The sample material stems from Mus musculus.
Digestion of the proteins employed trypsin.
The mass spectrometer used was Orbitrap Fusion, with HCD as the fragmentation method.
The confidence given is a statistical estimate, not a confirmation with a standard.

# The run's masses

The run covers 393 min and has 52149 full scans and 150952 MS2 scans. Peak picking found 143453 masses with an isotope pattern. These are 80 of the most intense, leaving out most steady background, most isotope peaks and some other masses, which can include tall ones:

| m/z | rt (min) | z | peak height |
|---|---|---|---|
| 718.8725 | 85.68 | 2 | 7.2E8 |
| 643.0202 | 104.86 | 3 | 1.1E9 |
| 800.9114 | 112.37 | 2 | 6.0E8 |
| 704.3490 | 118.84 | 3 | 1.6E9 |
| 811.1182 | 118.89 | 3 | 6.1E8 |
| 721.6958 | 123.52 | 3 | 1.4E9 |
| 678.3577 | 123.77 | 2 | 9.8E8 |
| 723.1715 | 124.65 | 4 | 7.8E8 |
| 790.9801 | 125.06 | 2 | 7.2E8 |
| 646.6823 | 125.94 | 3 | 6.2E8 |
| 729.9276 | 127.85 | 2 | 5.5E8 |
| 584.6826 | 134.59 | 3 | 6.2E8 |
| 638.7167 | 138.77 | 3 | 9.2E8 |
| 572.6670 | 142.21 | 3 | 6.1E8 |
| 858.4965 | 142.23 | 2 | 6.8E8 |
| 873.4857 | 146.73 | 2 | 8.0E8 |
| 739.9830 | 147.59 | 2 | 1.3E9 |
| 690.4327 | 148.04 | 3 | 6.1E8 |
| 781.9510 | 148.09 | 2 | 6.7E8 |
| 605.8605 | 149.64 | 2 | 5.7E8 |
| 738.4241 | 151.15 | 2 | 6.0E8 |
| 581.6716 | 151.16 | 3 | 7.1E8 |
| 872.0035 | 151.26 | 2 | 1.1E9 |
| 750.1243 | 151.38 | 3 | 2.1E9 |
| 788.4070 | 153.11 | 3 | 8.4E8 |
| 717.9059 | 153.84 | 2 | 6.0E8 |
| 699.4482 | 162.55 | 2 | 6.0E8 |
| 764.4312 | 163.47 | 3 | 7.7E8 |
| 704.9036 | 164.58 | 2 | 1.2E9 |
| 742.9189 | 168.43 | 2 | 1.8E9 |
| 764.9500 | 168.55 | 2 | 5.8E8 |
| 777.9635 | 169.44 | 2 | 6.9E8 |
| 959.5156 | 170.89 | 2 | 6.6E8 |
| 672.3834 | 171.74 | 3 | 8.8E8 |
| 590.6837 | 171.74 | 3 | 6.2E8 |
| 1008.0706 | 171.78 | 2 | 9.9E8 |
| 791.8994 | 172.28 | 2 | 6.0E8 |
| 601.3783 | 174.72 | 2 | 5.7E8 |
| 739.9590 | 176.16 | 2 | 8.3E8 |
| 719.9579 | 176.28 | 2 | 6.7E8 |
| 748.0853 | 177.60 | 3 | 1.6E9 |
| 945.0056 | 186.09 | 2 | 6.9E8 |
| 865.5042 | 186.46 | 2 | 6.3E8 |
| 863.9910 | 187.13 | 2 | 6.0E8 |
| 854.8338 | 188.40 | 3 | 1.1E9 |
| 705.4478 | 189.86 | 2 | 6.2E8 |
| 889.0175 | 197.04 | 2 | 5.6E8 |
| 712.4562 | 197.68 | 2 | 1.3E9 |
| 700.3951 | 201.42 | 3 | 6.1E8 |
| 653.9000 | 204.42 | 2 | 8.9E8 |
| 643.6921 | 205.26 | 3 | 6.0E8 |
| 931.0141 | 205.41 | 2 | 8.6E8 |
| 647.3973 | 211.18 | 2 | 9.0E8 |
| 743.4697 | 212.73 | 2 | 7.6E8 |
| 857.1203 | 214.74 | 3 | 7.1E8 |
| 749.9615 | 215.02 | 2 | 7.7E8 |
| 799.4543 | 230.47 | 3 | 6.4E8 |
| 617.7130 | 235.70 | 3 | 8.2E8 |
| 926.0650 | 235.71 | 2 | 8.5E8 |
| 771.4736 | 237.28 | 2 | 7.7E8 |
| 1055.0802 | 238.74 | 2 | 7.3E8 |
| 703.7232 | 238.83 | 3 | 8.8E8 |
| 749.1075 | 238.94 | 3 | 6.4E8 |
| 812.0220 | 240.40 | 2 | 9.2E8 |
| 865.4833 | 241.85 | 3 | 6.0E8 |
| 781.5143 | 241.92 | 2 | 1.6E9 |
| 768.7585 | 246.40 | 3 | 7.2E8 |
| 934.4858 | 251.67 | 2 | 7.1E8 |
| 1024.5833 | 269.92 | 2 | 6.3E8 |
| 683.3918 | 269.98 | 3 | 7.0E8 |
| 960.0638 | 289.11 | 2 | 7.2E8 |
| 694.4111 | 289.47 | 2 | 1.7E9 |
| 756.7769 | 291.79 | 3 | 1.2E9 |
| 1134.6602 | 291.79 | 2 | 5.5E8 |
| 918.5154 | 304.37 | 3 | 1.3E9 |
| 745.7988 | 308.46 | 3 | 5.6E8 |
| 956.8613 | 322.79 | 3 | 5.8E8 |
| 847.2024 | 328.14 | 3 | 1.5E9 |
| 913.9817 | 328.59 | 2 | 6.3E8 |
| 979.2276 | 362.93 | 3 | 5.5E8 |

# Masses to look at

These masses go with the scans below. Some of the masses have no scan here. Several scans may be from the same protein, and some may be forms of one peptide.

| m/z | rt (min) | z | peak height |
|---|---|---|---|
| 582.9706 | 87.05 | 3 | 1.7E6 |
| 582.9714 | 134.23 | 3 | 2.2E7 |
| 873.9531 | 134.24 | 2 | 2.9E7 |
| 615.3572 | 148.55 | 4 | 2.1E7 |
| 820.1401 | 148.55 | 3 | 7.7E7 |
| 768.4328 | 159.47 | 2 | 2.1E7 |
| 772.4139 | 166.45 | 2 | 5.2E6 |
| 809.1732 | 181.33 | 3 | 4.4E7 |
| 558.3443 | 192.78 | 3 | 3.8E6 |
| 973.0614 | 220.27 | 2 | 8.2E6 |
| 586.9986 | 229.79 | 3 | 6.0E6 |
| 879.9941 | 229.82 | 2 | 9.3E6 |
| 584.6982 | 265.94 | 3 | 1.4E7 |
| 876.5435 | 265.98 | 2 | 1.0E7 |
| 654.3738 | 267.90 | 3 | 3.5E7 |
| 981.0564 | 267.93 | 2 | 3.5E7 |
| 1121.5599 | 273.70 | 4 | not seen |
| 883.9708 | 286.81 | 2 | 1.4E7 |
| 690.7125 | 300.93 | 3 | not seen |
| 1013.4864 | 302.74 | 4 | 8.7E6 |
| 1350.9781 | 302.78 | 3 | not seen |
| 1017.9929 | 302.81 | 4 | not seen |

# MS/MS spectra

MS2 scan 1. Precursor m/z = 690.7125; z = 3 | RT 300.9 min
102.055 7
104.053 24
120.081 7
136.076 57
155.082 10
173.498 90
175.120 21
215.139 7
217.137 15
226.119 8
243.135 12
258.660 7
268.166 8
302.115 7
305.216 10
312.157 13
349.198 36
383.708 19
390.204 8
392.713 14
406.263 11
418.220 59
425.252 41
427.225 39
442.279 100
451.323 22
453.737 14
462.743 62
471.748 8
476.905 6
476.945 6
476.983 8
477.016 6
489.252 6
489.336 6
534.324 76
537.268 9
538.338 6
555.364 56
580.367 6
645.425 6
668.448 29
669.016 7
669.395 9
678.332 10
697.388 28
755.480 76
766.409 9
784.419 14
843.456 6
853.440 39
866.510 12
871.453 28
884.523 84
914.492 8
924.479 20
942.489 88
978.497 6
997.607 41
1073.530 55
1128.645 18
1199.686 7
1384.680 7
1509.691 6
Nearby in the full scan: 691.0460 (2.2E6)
Putative peptide: (+304.21)-TQYSSAMLESLLPGIR [99%]
Source protein: Puromycin-sensitive aminopeptidase (Npepps, Q11011)
Peak assignments: 175.120 (y(1) +R), 442.279 (y(4) +PGI), 555.364 (y(5) +L), 668.448 (y(6) +L), 755.480 (y(7) +S), 884.523 (y(8) +E), 997.607 (y(9) +L), 1128.645 (y(10) +M), 1199.686 (y(11) +A), 406.263 (b(1) +(+304.21)-T), 534.324 (b(2) +Q), 697.388 (b(3) +Y), 784.419 (b(4) +S), 871.453 (b(5) +S), 942.489 (b(6) +A), 1073.530 (b(7) +M), 425.252 (y(4)-NH3), 538.338 (y(5)-NH3), 866.510 (y(8)-H2O), 766.409 (b(4)-H2O), 853.440 (b(5)-H2O), 924.479 (b(6)-H2O), 1384.680 (b(10)-H2O), 669.395 (a(3)), 843.456 (a(5)), 914.492 (a(6)), 155.082 (internal-PG), 215.139 (internal-LE-CO), 243.135 (internal-LE), 268.166 (internal-LPG), 102.055 (imm. E), 104.053 (imm. M), 136.076 (imm. Y), 305.216 (cleaved tag)

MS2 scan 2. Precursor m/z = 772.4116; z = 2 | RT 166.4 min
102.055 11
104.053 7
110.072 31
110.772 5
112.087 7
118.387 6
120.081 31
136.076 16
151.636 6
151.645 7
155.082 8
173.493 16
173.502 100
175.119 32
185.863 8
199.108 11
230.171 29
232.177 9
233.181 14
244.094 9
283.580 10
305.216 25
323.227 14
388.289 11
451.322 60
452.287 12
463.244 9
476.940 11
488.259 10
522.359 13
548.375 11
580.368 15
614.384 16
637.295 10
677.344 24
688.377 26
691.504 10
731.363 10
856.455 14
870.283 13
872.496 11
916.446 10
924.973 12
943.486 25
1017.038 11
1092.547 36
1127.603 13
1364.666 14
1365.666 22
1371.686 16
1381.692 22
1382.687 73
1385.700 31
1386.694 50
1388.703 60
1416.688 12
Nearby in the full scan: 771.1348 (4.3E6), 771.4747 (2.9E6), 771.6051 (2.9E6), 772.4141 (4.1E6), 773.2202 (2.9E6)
Putative peptide: (+304.21)-FGFAESIANQR [99%]
Source protein: Exosome complex component RRP45 (Exosc9, Q9JHI7)
Peak assignments: 175.119 (y(1) +R), 488.259 (y(4) +ANQ), 688.377 (y(6) +SI), 1092.547 (y(10)), 452.287 (b(1) +(+304.21)-F), 856.455 (b(5)), 943.486 (b(6) +S), 1127.603 (b(8) +IA), 102.055 (imm. E), 112.087 (imm. R-NH3), 120.081 (imm. F), 305.216 (cleaved tag)

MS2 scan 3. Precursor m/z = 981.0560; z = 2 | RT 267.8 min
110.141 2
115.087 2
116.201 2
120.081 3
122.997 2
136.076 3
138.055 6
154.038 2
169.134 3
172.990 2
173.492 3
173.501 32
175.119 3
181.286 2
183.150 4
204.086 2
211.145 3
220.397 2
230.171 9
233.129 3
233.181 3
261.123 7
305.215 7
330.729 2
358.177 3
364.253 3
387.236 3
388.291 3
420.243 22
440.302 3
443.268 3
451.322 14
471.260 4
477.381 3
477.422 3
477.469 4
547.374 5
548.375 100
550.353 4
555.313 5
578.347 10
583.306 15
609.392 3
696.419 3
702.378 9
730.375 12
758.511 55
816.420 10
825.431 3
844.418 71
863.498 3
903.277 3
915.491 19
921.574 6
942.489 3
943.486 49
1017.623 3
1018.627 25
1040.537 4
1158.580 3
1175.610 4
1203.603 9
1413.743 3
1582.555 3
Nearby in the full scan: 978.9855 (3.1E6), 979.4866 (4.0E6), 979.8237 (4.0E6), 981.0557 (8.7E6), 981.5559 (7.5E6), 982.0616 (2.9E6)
Putative peptide: (+304.21)-DYFNVPYPLPK(+304.21) [99%]
Source protein: Puromycin-sensitive aminopeptidase (Npepps, Q11011)
Peak assignments: 451.322 (y(1) +K(+304.21)), 548.375 (y(2) +P), 758.511 (y(4) +PL), 921.574 (y(5) +Y), 1018.627 (y(6) +P), 420.243 (b(1) +(+304.21)-D), 583.306 (b(2) +Y), 730.375 (b(3) +F), 844.418 (b(4) +N), 943.486 (b(5) +V), 1040.537 (b(6) +P), 1203.603 (b(7) +Y), 1413.743 (b(9) +PL), 555.313 (a(2)), 702.378 (a(3)), 816.420 (a(4)), 915.491 (a(5)), 1175.610 (a(7)), 183.150 (internal-PL-CO), 211.145 (internal-PL), 233.129 (internal-PY-CO), 261.123 (internal-PY), 358.177 (internal-PYP), 471.260 (internal-PYPL), 120.081 (imm. F), 136.076 (imm. Y), 305.215 (cleaved tag)

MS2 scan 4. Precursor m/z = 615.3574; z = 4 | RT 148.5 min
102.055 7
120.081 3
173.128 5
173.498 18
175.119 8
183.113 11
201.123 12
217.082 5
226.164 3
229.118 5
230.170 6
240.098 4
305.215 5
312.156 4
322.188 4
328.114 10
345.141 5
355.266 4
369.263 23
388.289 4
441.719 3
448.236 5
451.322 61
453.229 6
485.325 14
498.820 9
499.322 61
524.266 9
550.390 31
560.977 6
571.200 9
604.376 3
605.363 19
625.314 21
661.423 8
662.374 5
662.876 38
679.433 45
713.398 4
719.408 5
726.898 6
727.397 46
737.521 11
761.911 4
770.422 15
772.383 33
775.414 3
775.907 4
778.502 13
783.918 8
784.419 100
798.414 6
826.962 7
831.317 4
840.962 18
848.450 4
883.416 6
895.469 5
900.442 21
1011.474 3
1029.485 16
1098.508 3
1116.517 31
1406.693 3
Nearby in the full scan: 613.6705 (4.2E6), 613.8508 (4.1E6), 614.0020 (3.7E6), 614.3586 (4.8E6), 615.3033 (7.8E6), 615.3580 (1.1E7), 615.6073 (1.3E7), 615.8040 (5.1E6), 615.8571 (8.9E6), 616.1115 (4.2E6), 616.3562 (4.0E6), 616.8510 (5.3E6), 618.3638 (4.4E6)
Putative peptide: (+304.21)-K(+304.21)PYPDDENLVEVK(+304.21) [99%]
Source protein: Puromycin-sensitive aminopeptidase (Npepps, Q11011)
Peak assignments: 451.322 (y(1) +K(+304.21)), 226.164 (y(1)²⁺), 550.390 (y(2) +V), 679.433 (y(3) +E), 778.502 (y(4) +V), 737.521 (b(1) +(+304.21)-K(+304.21)), 369.263 (b(1)²⁺), 499.322 (b(3)²⁺ +PY), 605.363 (b(5)²⁺ +PD), 662.876 (b(6)²⁺ +D), 727.397 (b(7)²⁺ +E), 784.419 (b(8)²⁺ +N), 840.962 (b(9)²⁺ +L), 661.423 (y(3)-H2O), 775.414 (b(8)-H2O²⁺), 775.907 (b(8)-NH3²⁺), 201.123 (internal-VE-CO), 229.118 (internal-VE), 328.114 (internal-PDD), 571.200 (internal-PDDEN), 102.055 (imm. E), 305.215 (cleaved tag)

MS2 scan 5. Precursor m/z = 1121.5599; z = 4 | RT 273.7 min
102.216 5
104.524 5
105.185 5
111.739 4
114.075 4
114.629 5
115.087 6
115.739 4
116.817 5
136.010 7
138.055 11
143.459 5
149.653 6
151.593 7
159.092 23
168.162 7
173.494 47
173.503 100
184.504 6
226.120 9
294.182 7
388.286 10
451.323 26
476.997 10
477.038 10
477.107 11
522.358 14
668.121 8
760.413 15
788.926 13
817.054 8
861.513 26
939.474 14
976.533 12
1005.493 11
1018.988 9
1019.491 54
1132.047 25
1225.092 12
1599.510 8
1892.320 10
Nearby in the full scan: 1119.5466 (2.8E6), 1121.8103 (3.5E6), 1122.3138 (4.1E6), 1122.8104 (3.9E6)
Putative peptide: (+304.21)-K(+304.21)FC(+57.02)ASGPYGGEDC(+57.02)PQWMVPITISTSEDPNQAK(+304.21) [90%]
Source protein: Puromycin-sensitive aminopeptidase (Npepps, Q11011)
Peak assignments: 451.323 (y(1) +K(+304.21)), 522.358 (y(2) +A), 861.513 (y(5) +PNQ), 976.533 (y(6) +D), 760.413 (b(8)²⁺), 788.926 (b(9)²⁺ +G), 939.474 (b(12)²⁺ +GED), 1019.491 (b(13)²⁺ +C(+57.02)), 1132.047 (b(15)²⁺ +PQ), 1225.092 (b(16)²⁺ +W), 226.120 (internal-PQ), 159.092 (imm. W)

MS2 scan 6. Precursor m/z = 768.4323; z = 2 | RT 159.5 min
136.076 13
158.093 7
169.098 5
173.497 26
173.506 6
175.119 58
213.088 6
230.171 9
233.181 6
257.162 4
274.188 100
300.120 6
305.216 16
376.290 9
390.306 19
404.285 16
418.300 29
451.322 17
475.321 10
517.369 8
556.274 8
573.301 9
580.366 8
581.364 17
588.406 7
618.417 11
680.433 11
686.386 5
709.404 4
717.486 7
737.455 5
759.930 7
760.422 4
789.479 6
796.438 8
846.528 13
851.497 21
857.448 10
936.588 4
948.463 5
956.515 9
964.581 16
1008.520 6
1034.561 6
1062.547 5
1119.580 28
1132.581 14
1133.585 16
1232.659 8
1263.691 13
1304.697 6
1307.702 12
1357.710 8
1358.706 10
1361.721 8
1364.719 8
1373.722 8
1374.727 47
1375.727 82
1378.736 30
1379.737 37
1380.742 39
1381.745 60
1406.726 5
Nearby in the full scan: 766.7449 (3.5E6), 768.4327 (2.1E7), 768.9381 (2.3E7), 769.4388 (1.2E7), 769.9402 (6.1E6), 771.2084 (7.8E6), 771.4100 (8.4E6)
Putative peptide: (+304.21)-VALSNMNVIDR [99%]
Source protein: Puromycin-sensitive aminopeptidase (Npepps, Q11011)
Peak assignments: 175.119 (y(1) +R), 948.463 (y(8)), 1132.581 (y(10) +AL), 404.285 (b(1) +(+304.21)-V), 475.321 (b(2) +A), 588.406 (b(3) +L), 789.479 (b(5) +SN), 1034.561 (b(7) +MN), 158.093 (y(1)-NH3), 376.290 (a(1)), 759.930 (precursor-NH3²⁺), 305.216 (cleaved tag), 1133.585 (y(10) M+1)
Likely also present: (+304.21)-IYVGNLPSDVR, 2+, precursor 768.94. Ions: 274.188 (y(2)), 573.301 (y(5)), 581.364 (b(2)), 680.433 (b(3)), 686.386 (y(6)), 737.455 (b(4)), 851.497 (b(5)), 857.448 (y(8)), 956.515 (y(9)), 964.581 (b(6)), 1119.580 (y(10)), 1263.691 (b(9))

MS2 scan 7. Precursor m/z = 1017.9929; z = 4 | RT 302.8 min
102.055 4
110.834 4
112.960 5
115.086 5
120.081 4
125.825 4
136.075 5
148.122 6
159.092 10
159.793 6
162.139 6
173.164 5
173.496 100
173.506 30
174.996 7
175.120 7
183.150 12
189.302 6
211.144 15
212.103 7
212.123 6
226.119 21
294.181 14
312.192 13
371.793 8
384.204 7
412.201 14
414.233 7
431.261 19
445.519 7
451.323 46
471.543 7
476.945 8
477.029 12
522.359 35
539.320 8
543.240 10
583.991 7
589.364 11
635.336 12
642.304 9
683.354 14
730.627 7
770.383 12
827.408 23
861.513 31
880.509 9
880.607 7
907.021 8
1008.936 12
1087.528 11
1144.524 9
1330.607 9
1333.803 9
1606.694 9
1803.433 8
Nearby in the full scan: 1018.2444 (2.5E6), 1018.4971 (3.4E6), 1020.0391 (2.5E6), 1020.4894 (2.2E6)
Putative peptide: (+304.21)-FC(+57.02)ASGPYGGEDC(+57.02)PQWM(+15.99)VPITISTSEDPNQAK(+304.21) selected as M+2 [80%] / (+304.21)-FC(+57.02)ASGPYGGEDC(+57.02)PQWMVP(+15.99)ITISTSEDPNQAK(+304.21) selected as M+2 [5%]
Same sequence; the site is what is uncertain.
Source protein: Puromycin-sensitive aminopeptidase (Npepps, Q11011)
Peak assignments, taking the likeliest candidate: 451.323 (y(1) +K(+304.21)), 522.359 (y(2) +A), 861.513 (y(5) +PNQ), 431.261 (y(5)²⁺), 683.354 (b(3) +(+304.21)-FC(+57.02)A), 770.383 (b(4) +S), 827.408 (b(5) +G), 1087.528 (b(7) +PY), 1330.607 (b(10) +GGE), 294.181 (internal-PIT-H2O), 312.192 (internal-PIT), 412.201 (internal-PQW), 102.055 (imm. E), 120.081 (imm. F), 136.075 (imm. Y), 159.092 (imm. W)

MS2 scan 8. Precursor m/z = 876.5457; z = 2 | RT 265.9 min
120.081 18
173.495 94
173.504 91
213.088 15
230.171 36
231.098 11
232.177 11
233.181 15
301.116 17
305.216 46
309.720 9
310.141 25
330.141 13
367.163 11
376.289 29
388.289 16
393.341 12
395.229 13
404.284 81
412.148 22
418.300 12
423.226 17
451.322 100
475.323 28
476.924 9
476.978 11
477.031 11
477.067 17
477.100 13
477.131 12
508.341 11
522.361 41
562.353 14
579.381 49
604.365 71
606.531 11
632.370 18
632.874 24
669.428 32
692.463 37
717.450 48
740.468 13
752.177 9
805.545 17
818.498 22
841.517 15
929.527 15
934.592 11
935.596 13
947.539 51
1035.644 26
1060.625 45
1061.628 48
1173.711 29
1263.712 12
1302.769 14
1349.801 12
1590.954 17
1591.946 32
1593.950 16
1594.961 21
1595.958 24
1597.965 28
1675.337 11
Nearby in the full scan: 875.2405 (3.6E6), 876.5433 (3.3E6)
Putative peptide: (+304.21)-VAEITELIQK(+304.21) [99%]
Source protein: Exosome complex component RRP45 (Exosc9, Q9JHI7)
Peak assignments: 451.322 (y(1) +K(+304.21)), 579.381 (y(2) +Q), 692.463 (y(3) +I), 805.545 (y(4) +L), 934.592 (y(5) +E), 1035.644 (y(6) +T), 404.284 (b(1) +(+304.21)-V), 475.323 (b(2) +A), 604.365 (b(3) +E), 717.450 (b(4) +I), 818.498 (b(5) +T), 947.539 (b(6) +E), 1060.625 (b(7) +L), 1173.711 (b(8) +I), 562.353 (y(2)-NH3), 929.527 (b(6)-H2O), 376.289 (a(1)), 213.088 (internal-TE-H2O), 231.098 (internal-TE), 305.216 (cleaved tag), 935.596 (y(5) M+1), 1061.628 (b(7) M+1)

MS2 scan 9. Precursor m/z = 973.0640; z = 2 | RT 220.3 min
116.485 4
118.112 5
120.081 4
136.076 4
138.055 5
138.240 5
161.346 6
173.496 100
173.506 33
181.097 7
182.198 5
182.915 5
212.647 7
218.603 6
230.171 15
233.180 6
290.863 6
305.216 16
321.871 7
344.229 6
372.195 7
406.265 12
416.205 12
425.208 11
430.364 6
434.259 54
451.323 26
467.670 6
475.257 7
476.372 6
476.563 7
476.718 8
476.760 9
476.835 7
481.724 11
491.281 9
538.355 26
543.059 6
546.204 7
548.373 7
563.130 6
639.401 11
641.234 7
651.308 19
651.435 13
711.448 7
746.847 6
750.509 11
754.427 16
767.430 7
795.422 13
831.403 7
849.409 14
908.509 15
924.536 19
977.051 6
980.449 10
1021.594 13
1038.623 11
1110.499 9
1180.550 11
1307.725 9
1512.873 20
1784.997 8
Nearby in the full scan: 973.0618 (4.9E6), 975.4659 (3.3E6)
Putative peptide: (+304.21)-EPTYLLGIDTSK(+304.21) [99%]
Source protein: WD repeat-containing protein 89 (Wdr89, Q9D0R9)
Peak assignments: 451.323 (y(1) +K(+304.21)), 538.355 (y(2) +S), 639.401 (y(3) +T), 754.427 (y(4) +D), 924.536 (y(6) +GI), 434.259 (b(1) +(+304.21)-E), 795.422 (b(4) +PTY), 908.509 (b(5) +L), 1021.594 (b(6) +L), 406.265 (a(1)), 767.430 (a(4)), 475.257 (internal-PTYL), 136.076 (imm. Y), 305.216 (cleaved tag)

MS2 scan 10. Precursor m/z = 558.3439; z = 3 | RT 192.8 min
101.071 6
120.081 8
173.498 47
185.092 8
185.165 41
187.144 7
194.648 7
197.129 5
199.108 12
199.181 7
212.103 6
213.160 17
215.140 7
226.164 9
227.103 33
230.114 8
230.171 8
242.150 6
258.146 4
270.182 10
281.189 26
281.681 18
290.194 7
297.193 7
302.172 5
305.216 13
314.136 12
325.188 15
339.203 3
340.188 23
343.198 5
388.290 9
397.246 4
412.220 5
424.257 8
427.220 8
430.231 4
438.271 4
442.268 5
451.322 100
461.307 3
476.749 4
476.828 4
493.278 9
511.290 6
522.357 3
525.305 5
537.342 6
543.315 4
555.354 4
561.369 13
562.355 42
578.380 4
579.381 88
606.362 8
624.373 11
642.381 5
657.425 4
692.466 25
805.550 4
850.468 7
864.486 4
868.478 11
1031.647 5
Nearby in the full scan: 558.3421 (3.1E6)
Putative peptide: VLGATLSPELIQK(+304.21) [99%]
Source protein: Puromycin-sensitive aminopeptidase (Npepps, Q11011)
Peak assignments: 451.322 (y(1) +K(+304.21)), 226.164 (y(1)²⁺), 579.381 (y(2) +Q), 290.194 (y(2)²⁺), 692.466 (y(3) +I), 805.550 (y(4) +L), 1031.647 (y(6) +PE), 213.160 (b(2) +VL), 270.182 (b(3) +G), 442.268 (b(5) +AT), 555.354 (b(6) +L), 642.381 (b(7) +S), 868.478 (b(9) +PE), 561.369 (y(2)-H2O), 562.355 (y(2)-NH3), 281.681 (y(2)-NH3²⁺), 424.257 (b(5)-H2O), 537.342 (b(6)-H2O), 624.373 (b(7)-H2O), 850.468 (b(9)-H2O), 185.165 (a(2)), 185.092 (internal-SP), 187.144 (internal-TL-CO), 197.129 (internal-TL-H2O), 199.108 (internal-PE-CO), 212.103 (internal-GAT-H2O), 215.140 (internal-TL), 227.103 (internal-PE), 230.114 (internal-GAT), 242.150 (internal-IQ), 302.172 (internal-TLS), 314.136 (internal-SPE), 340.188 (internal-PEL), 343.198 (internal-LGAT), 427.220 (internal-LSPE), 101.071 (imm. Q), 305.216 (cleaved tag)

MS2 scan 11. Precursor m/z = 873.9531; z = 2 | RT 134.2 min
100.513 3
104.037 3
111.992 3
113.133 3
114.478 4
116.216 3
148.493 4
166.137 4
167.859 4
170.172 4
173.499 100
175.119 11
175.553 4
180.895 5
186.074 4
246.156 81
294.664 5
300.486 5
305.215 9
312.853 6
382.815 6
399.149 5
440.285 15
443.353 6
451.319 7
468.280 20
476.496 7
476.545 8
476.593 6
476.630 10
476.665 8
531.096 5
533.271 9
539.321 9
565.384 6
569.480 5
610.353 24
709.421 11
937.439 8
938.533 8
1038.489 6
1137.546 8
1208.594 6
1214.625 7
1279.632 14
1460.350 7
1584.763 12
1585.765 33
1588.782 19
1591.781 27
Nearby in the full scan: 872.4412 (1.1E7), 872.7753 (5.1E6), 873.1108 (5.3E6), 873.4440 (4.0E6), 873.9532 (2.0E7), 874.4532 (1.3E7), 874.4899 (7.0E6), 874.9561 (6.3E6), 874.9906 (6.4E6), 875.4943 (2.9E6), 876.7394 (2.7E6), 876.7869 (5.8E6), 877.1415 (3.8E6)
Putative peptide: (+304.21)-YAAVTQFEATDAR [99%]
Source protein: Puromycin-sensitive aminopeptidase (Npepps, Q11011)
Peak assignments: 175.119 (y(1) +R), 246.156 (y(2) +A), 533.271 (y(5) +ATD), 937.439 (y(8) +QFE), 1038.489 (y(9) +T), 1137.546 (y(10) +V), 1208.594 (y(11) +A), 1279.632 (y(12) +A), 468.280 (b(1) +(+304.21)-Y), 539.321 (b(2) +A), 610.353 (b(3) +A), 709.421 (b(4) +V), 938.533 (b(6) +TQ), 440.285 (a(1)), 305.215 (cleaved tag)

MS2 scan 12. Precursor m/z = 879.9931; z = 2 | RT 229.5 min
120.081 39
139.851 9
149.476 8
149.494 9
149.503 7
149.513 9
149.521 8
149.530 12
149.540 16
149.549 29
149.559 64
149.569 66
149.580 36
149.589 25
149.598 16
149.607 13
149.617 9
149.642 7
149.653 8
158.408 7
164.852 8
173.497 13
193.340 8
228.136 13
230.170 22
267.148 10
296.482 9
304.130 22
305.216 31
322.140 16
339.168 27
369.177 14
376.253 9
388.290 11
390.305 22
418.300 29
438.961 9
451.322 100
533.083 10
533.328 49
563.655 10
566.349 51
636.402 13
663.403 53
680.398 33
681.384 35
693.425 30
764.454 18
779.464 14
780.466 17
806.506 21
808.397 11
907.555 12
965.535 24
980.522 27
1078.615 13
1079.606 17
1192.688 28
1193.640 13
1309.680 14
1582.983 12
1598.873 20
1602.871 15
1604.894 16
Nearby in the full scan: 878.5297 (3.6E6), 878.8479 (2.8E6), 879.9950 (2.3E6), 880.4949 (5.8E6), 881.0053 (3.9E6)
Putative peptide: (+304.21)-IDFVGELN(+0.98)DK(+304.21) [99%]
Source protein: Puromycin-sensitive aminopeptidase (Npepps, Q11011)
Peak assignments: 451.322 (y(1) +K(+304.21)), 566.349 (y(2) +D), 681.384 (y(3) +N(+0.98)), 980.522 (y(6) +GEL), 1079.606 (y(7) +V), 418.300 (b(1) +(+304.21)-I), 533.328 (b(2) +D), 680.398 (b(3) +F), 779.464 (b(4) +V), 965.535 (b(6) +GE), 1078.615 (b(7) +L), 1193.640 (b(8) +N(+0.98)), 390.305 (a(1)), 120.081 (imm. F), 305.216 (cleaved tag)

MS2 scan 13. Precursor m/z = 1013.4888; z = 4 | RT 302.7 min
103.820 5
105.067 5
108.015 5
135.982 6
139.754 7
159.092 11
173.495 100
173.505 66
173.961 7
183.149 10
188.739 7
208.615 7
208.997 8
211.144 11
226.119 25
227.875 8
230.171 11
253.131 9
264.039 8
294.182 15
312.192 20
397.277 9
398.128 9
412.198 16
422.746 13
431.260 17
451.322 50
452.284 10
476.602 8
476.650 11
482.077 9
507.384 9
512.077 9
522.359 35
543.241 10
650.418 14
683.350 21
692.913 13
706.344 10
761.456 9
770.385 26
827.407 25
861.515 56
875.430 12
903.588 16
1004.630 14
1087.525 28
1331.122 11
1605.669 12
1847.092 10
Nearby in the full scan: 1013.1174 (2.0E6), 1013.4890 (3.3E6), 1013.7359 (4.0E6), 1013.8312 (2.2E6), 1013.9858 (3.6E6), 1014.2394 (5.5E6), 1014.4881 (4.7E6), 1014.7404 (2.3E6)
Relative to scan 5, this peptide measures about 432.28 Da lighter. The peaks in common include that scan's y(1), y(2) and y(5).
Putative peptide: (+304.21)-FC(+57.02)ASGPYGGEDC(+57.02)PQWMVPITISTSEDPNQAK(+304.21) [90%]
Source protein: Puromycin-sensitive aminopeptidase (Npepps, Q11011)
Peak assignments: 451.322 (y(1) +K(+304.21)), 522.359 (y(2) +A), 650.418 (y(3) +Q), 861.515 (y(5) +PN), 431.260 (y(5)²⁺), 452.284 (b(1) +(+304.21)-F), 683.350 (b(3) +C(+57.02)A), 770.385 (b(4) +S), 827.407 (b(5) +G), 1087.525 (b(7) +PY), 1605.669 (b(12)), 422.746 (y(5)-NH3²⁺), 294.182 (internal-PIT-H2O), 312.192 (internal-PIT), 412.198 (internal-PQW), 543.241 (internal-PQWM), 159.092 (imm. W)

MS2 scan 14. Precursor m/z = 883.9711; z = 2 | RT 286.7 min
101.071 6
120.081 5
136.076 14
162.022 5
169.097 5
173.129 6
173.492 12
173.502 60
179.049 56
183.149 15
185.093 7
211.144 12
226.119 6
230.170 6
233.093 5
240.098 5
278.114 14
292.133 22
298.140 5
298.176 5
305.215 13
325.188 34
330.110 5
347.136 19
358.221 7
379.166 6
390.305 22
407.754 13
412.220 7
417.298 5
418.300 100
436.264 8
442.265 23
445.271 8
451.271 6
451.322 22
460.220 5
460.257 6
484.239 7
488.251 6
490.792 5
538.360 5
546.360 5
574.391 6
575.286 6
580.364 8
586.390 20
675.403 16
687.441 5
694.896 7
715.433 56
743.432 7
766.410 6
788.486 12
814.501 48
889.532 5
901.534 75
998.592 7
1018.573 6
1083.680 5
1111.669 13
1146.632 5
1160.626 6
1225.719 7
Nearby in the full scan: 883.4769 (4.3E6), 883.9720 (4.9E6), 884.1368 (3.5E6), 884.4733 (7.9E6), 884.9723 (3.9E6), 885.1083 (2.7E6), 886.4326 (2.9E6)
Putative peptide: (+304.21)-LPAEVSPINYSLC(+57.02) [99%]
Source protein: Puromycin-sensitive aminopeptidase (Npepps, Q11011)
Peak assignments: 179.049 (y(1) +C(+57.02)), 292.133 (y(2) +L), 379.166 (y(3) +S), 418.300 (b(1) +(+304.21)-L), 586.390 (b(3) +PA), 715.433 (b(4) +E), 814.501 (b(5) +V), 901.534 (b(6) +S), 998.592 (b(7) +P), 1111.669 (b(8) +I), 1225.719 (b(9) +N), 390.305 (a(1)), 687.441 (a(4)), 1083.680 (a(8)), 169.097 (internal-PA), 183.149 (internal-PI-CO), 185.093 (internal-SP), 211.144 (internal-PI), 278.114 (internal-NY), 298.140 (internal-PAE), 298.176 (internal-SPI), 325.188 (internal-PIN), 412.220 (internal-SPIN), 484.239 (internal-PAEVS), 488.251 (internal-PINY), 575.286 (internal-PINYS), 136.076 (imm. Y), 305.215 (cleaved tag)

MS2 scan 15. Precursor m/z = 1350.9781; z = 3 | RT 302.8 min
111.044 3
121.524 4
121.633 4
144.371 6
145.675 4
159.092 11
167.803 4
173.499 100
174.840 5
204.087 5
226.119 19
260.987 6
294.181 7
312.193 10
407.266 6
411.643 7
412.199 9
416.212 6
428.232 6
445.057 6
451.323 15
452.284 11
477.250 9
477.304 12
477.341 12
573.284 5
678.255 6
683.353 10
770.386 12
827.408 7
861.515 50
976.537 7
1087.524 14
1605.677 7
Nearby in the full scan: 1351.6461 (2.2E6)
The same neutral mass as scan 13, in a different charge state and at about the same time. Shared peaks include scan 13's b(1), b(3), b(4), b(5), b(7), b(12), y(1) and y(5).
Putative peptide: (+304.21)-FC(+57.02)ASGPYGGEDC(+57.02)PQWMVPITISTSEDPNQAK(+304.21) [90%]
Source protein: Puromycin-sensitive aminopeptidase (Npepps, Q11011)
Peak assignments: 451.323 (y(1) +K(+304.21)), 861.515 (y(5)), 976.537 (y(6) +D), 452.284 (b(1) +(+304.21)-F), 683.353 (b(3) +C(+57.02)A), 770.386 (b(4) +S), 827.408 (b(5) +G), 1087.524 (b(7) +PY), 1605.677 (b(12)), 294.181 (internal-PIT-H2O), 312.193 (internal-PIT), 412.199 (internal-PQW), 159.092 (imm. W)

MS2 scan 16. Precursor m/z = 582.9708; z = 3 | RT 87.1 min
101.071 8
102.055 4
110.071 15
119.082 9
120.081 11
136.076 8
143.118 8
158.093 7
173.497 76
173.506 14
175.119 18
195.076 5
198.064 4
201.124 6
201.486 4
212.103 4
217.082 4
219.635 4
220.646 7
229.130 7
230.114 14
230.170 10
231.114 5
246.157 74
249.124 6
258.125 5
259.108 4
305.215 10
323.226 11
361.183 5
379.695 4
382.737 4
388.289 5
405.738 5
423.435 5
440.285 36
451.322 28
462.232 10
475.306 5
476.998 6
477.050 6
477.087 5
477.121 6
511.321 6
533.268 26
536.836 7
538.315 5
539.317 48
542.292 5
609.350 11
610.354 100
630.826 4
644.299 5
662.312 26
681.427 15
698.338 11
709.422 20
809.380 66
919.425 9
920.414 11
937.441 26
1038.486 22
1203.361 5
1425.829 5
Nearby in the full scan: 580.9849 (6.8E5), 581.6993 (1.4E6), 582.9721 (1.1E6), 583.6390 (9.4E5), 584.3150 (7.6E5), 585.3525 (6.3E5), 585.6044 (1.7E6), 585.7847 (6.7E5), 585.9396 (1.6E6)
Same neutral mass as scan 11, at another charge, but 47 min earlier. Shared peaks include scan 11's b(2), b(3), b(4), y(1), y(2), y(5), y(8) and y(9).
Putative peptide: (+304.21)-YAAVTQFEATDAR [99%]
Source protein: Puromycin-sensitive aminopeptidase (Npepps, Q11011)
Peak assignments: 175.119 (y(1) +R), 246.157 (y(2) +A), 361.183 (y(3) +D), 462.232 (y(4) +T), 533.268 (y(5) +A), 662.312 (y(6) +E), 809.380 (y(7) +F), 937.441 (y(8) +Q), 1038.486 (y(9) +T), 539.317 (b(2) +(+304.21)-YA), 610.354 (b(3) +A), 709.422 (b(4) +V), 158.093 (y(1)-NH3), 229.130 (y(2)-NH3), 644.299 (y(6)-H2O), 919.425 (y(8)-H2O), 920.414 (y(8)-NH3), 440.285 (a(1)), 511.321 (a(2)), 681.427 (a(4)), 201.124 (internal-VT), 212.103 (internal-TQ-H2O), 217.082 (internal-TD), 230.114 (internal-TQ), 101.071 (imm. Q), 102.055 (imm. E), 120.081 (imm. F), 136.076 (imm. Y), 305.215 (cleaved tag)

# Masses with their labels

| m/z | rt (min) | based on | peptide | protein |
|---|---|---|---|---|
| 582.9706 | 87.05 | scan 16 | (+304.21)-YAAVTQFEATDAR | Npepps |
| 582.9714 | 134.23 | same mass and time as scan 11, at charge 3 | (+304.21)-YAAVTQFEATDAR | Npepps |
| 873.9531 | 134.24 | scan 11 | (+304.21)-YAAVTQFEATDAR | Npepps |
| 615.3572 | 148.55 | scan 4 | (+304.21)-K(+304.21)PYPDDENLVEVK(+304.21) | Npepps |
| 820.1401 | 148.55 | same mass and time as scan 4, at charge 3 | (+304.21)-K(+304.21)PYPDDENLVEVK(+304.21) | Npepps |
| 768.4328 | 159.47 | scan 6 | (+304.21)-VALSNMNVIDR | Npepps |
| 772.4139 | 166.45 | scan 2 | (+304.21)-FGFAESIANQR | Exosc9 |
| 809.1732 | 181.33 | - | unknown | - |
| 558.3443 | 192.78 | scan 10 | VLGATLSPELIQK(+304.21) | Npepps |
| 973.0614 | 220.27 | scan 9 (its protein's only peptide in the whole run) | (+304.21)-EPTYLLGIDTSK(+304.21) | Wdr89 (rests on one peptide) |
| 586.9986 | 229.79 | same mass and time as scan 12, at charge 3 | (+304.21)-IDFVGELN(+0.98)DK(+304.21) | Npepps |
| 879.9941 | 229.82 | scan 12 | (+304.21)-IDFVGELN(+0.98)DK(+304.21) | Npepps |
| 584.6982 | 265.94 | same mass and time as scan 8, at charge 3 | (+304.21)-VAEITELIQK(+304.21) | Exosc9 |
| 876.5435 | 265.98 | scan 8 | (+304.21)-VAEITELIQK(+304.21) | Exosc9 |
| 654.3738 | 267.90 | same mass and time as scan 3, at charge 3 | (+304.21)-DYFNVPYPLPK(+304.21) | Npepps |
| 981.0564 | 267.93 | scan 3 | (+304.21)-DYFNVPYPLPK(+304.21) | Npepps |
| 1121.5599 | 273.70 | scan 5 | (+304.21)-K(+304.21)FC(+57.02)ASGPYGGEDC(+57.02)PQWMVPITISTSEDPNQAK(+304.21) | Npepps |
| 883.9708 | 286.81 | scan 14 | (+304.21)-LPAEVSPINYSLC(+57.02) | Npepps |
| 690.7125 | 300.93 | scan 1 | (+304.21)-TQYSSAMLESLLPGIR | Npepps |
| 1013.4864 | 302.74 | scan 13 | (+304.21)-FC(+57.02)ASGPYGGEDC(+57.02)PQWMVPITISTSEDPNQAK(+304.21) | Npepps |
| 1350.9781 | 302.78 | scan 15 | (+304.21)-FC(+57.02)ASGPYGGEDC(+57.02)PQWMVPITISTSEDPNQAK(+304.21) | Npepps |
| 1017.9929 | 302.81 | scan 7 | (+304.21)-FC(+57.02)ASGPYGGEDC(+57.02)PQWM(+15.99)VPITISTSEDPNQAK(+304.21) selected as M+2 (site uncertain) | Npepps |

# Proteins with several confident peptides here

- Scans 1, 3, 4, 5, 6, 7, 10, 11, 12, 13, 14, 15 and 16: 10 peptides of Puromycin-sensitive aminopeptidase (Npepps, Q11011). These scans cover residues 55-67, 147-156, 174-186, 212-235, 295-305, 526-557, 592-607 and 783-795 of its 920 residues.
- Scans 2 and 8: 2 peptides of Exosome complex component RRP45 (Exosc9, Q9JHI7). These scans cover residues 258-267 and 282-292 of its 438 residues.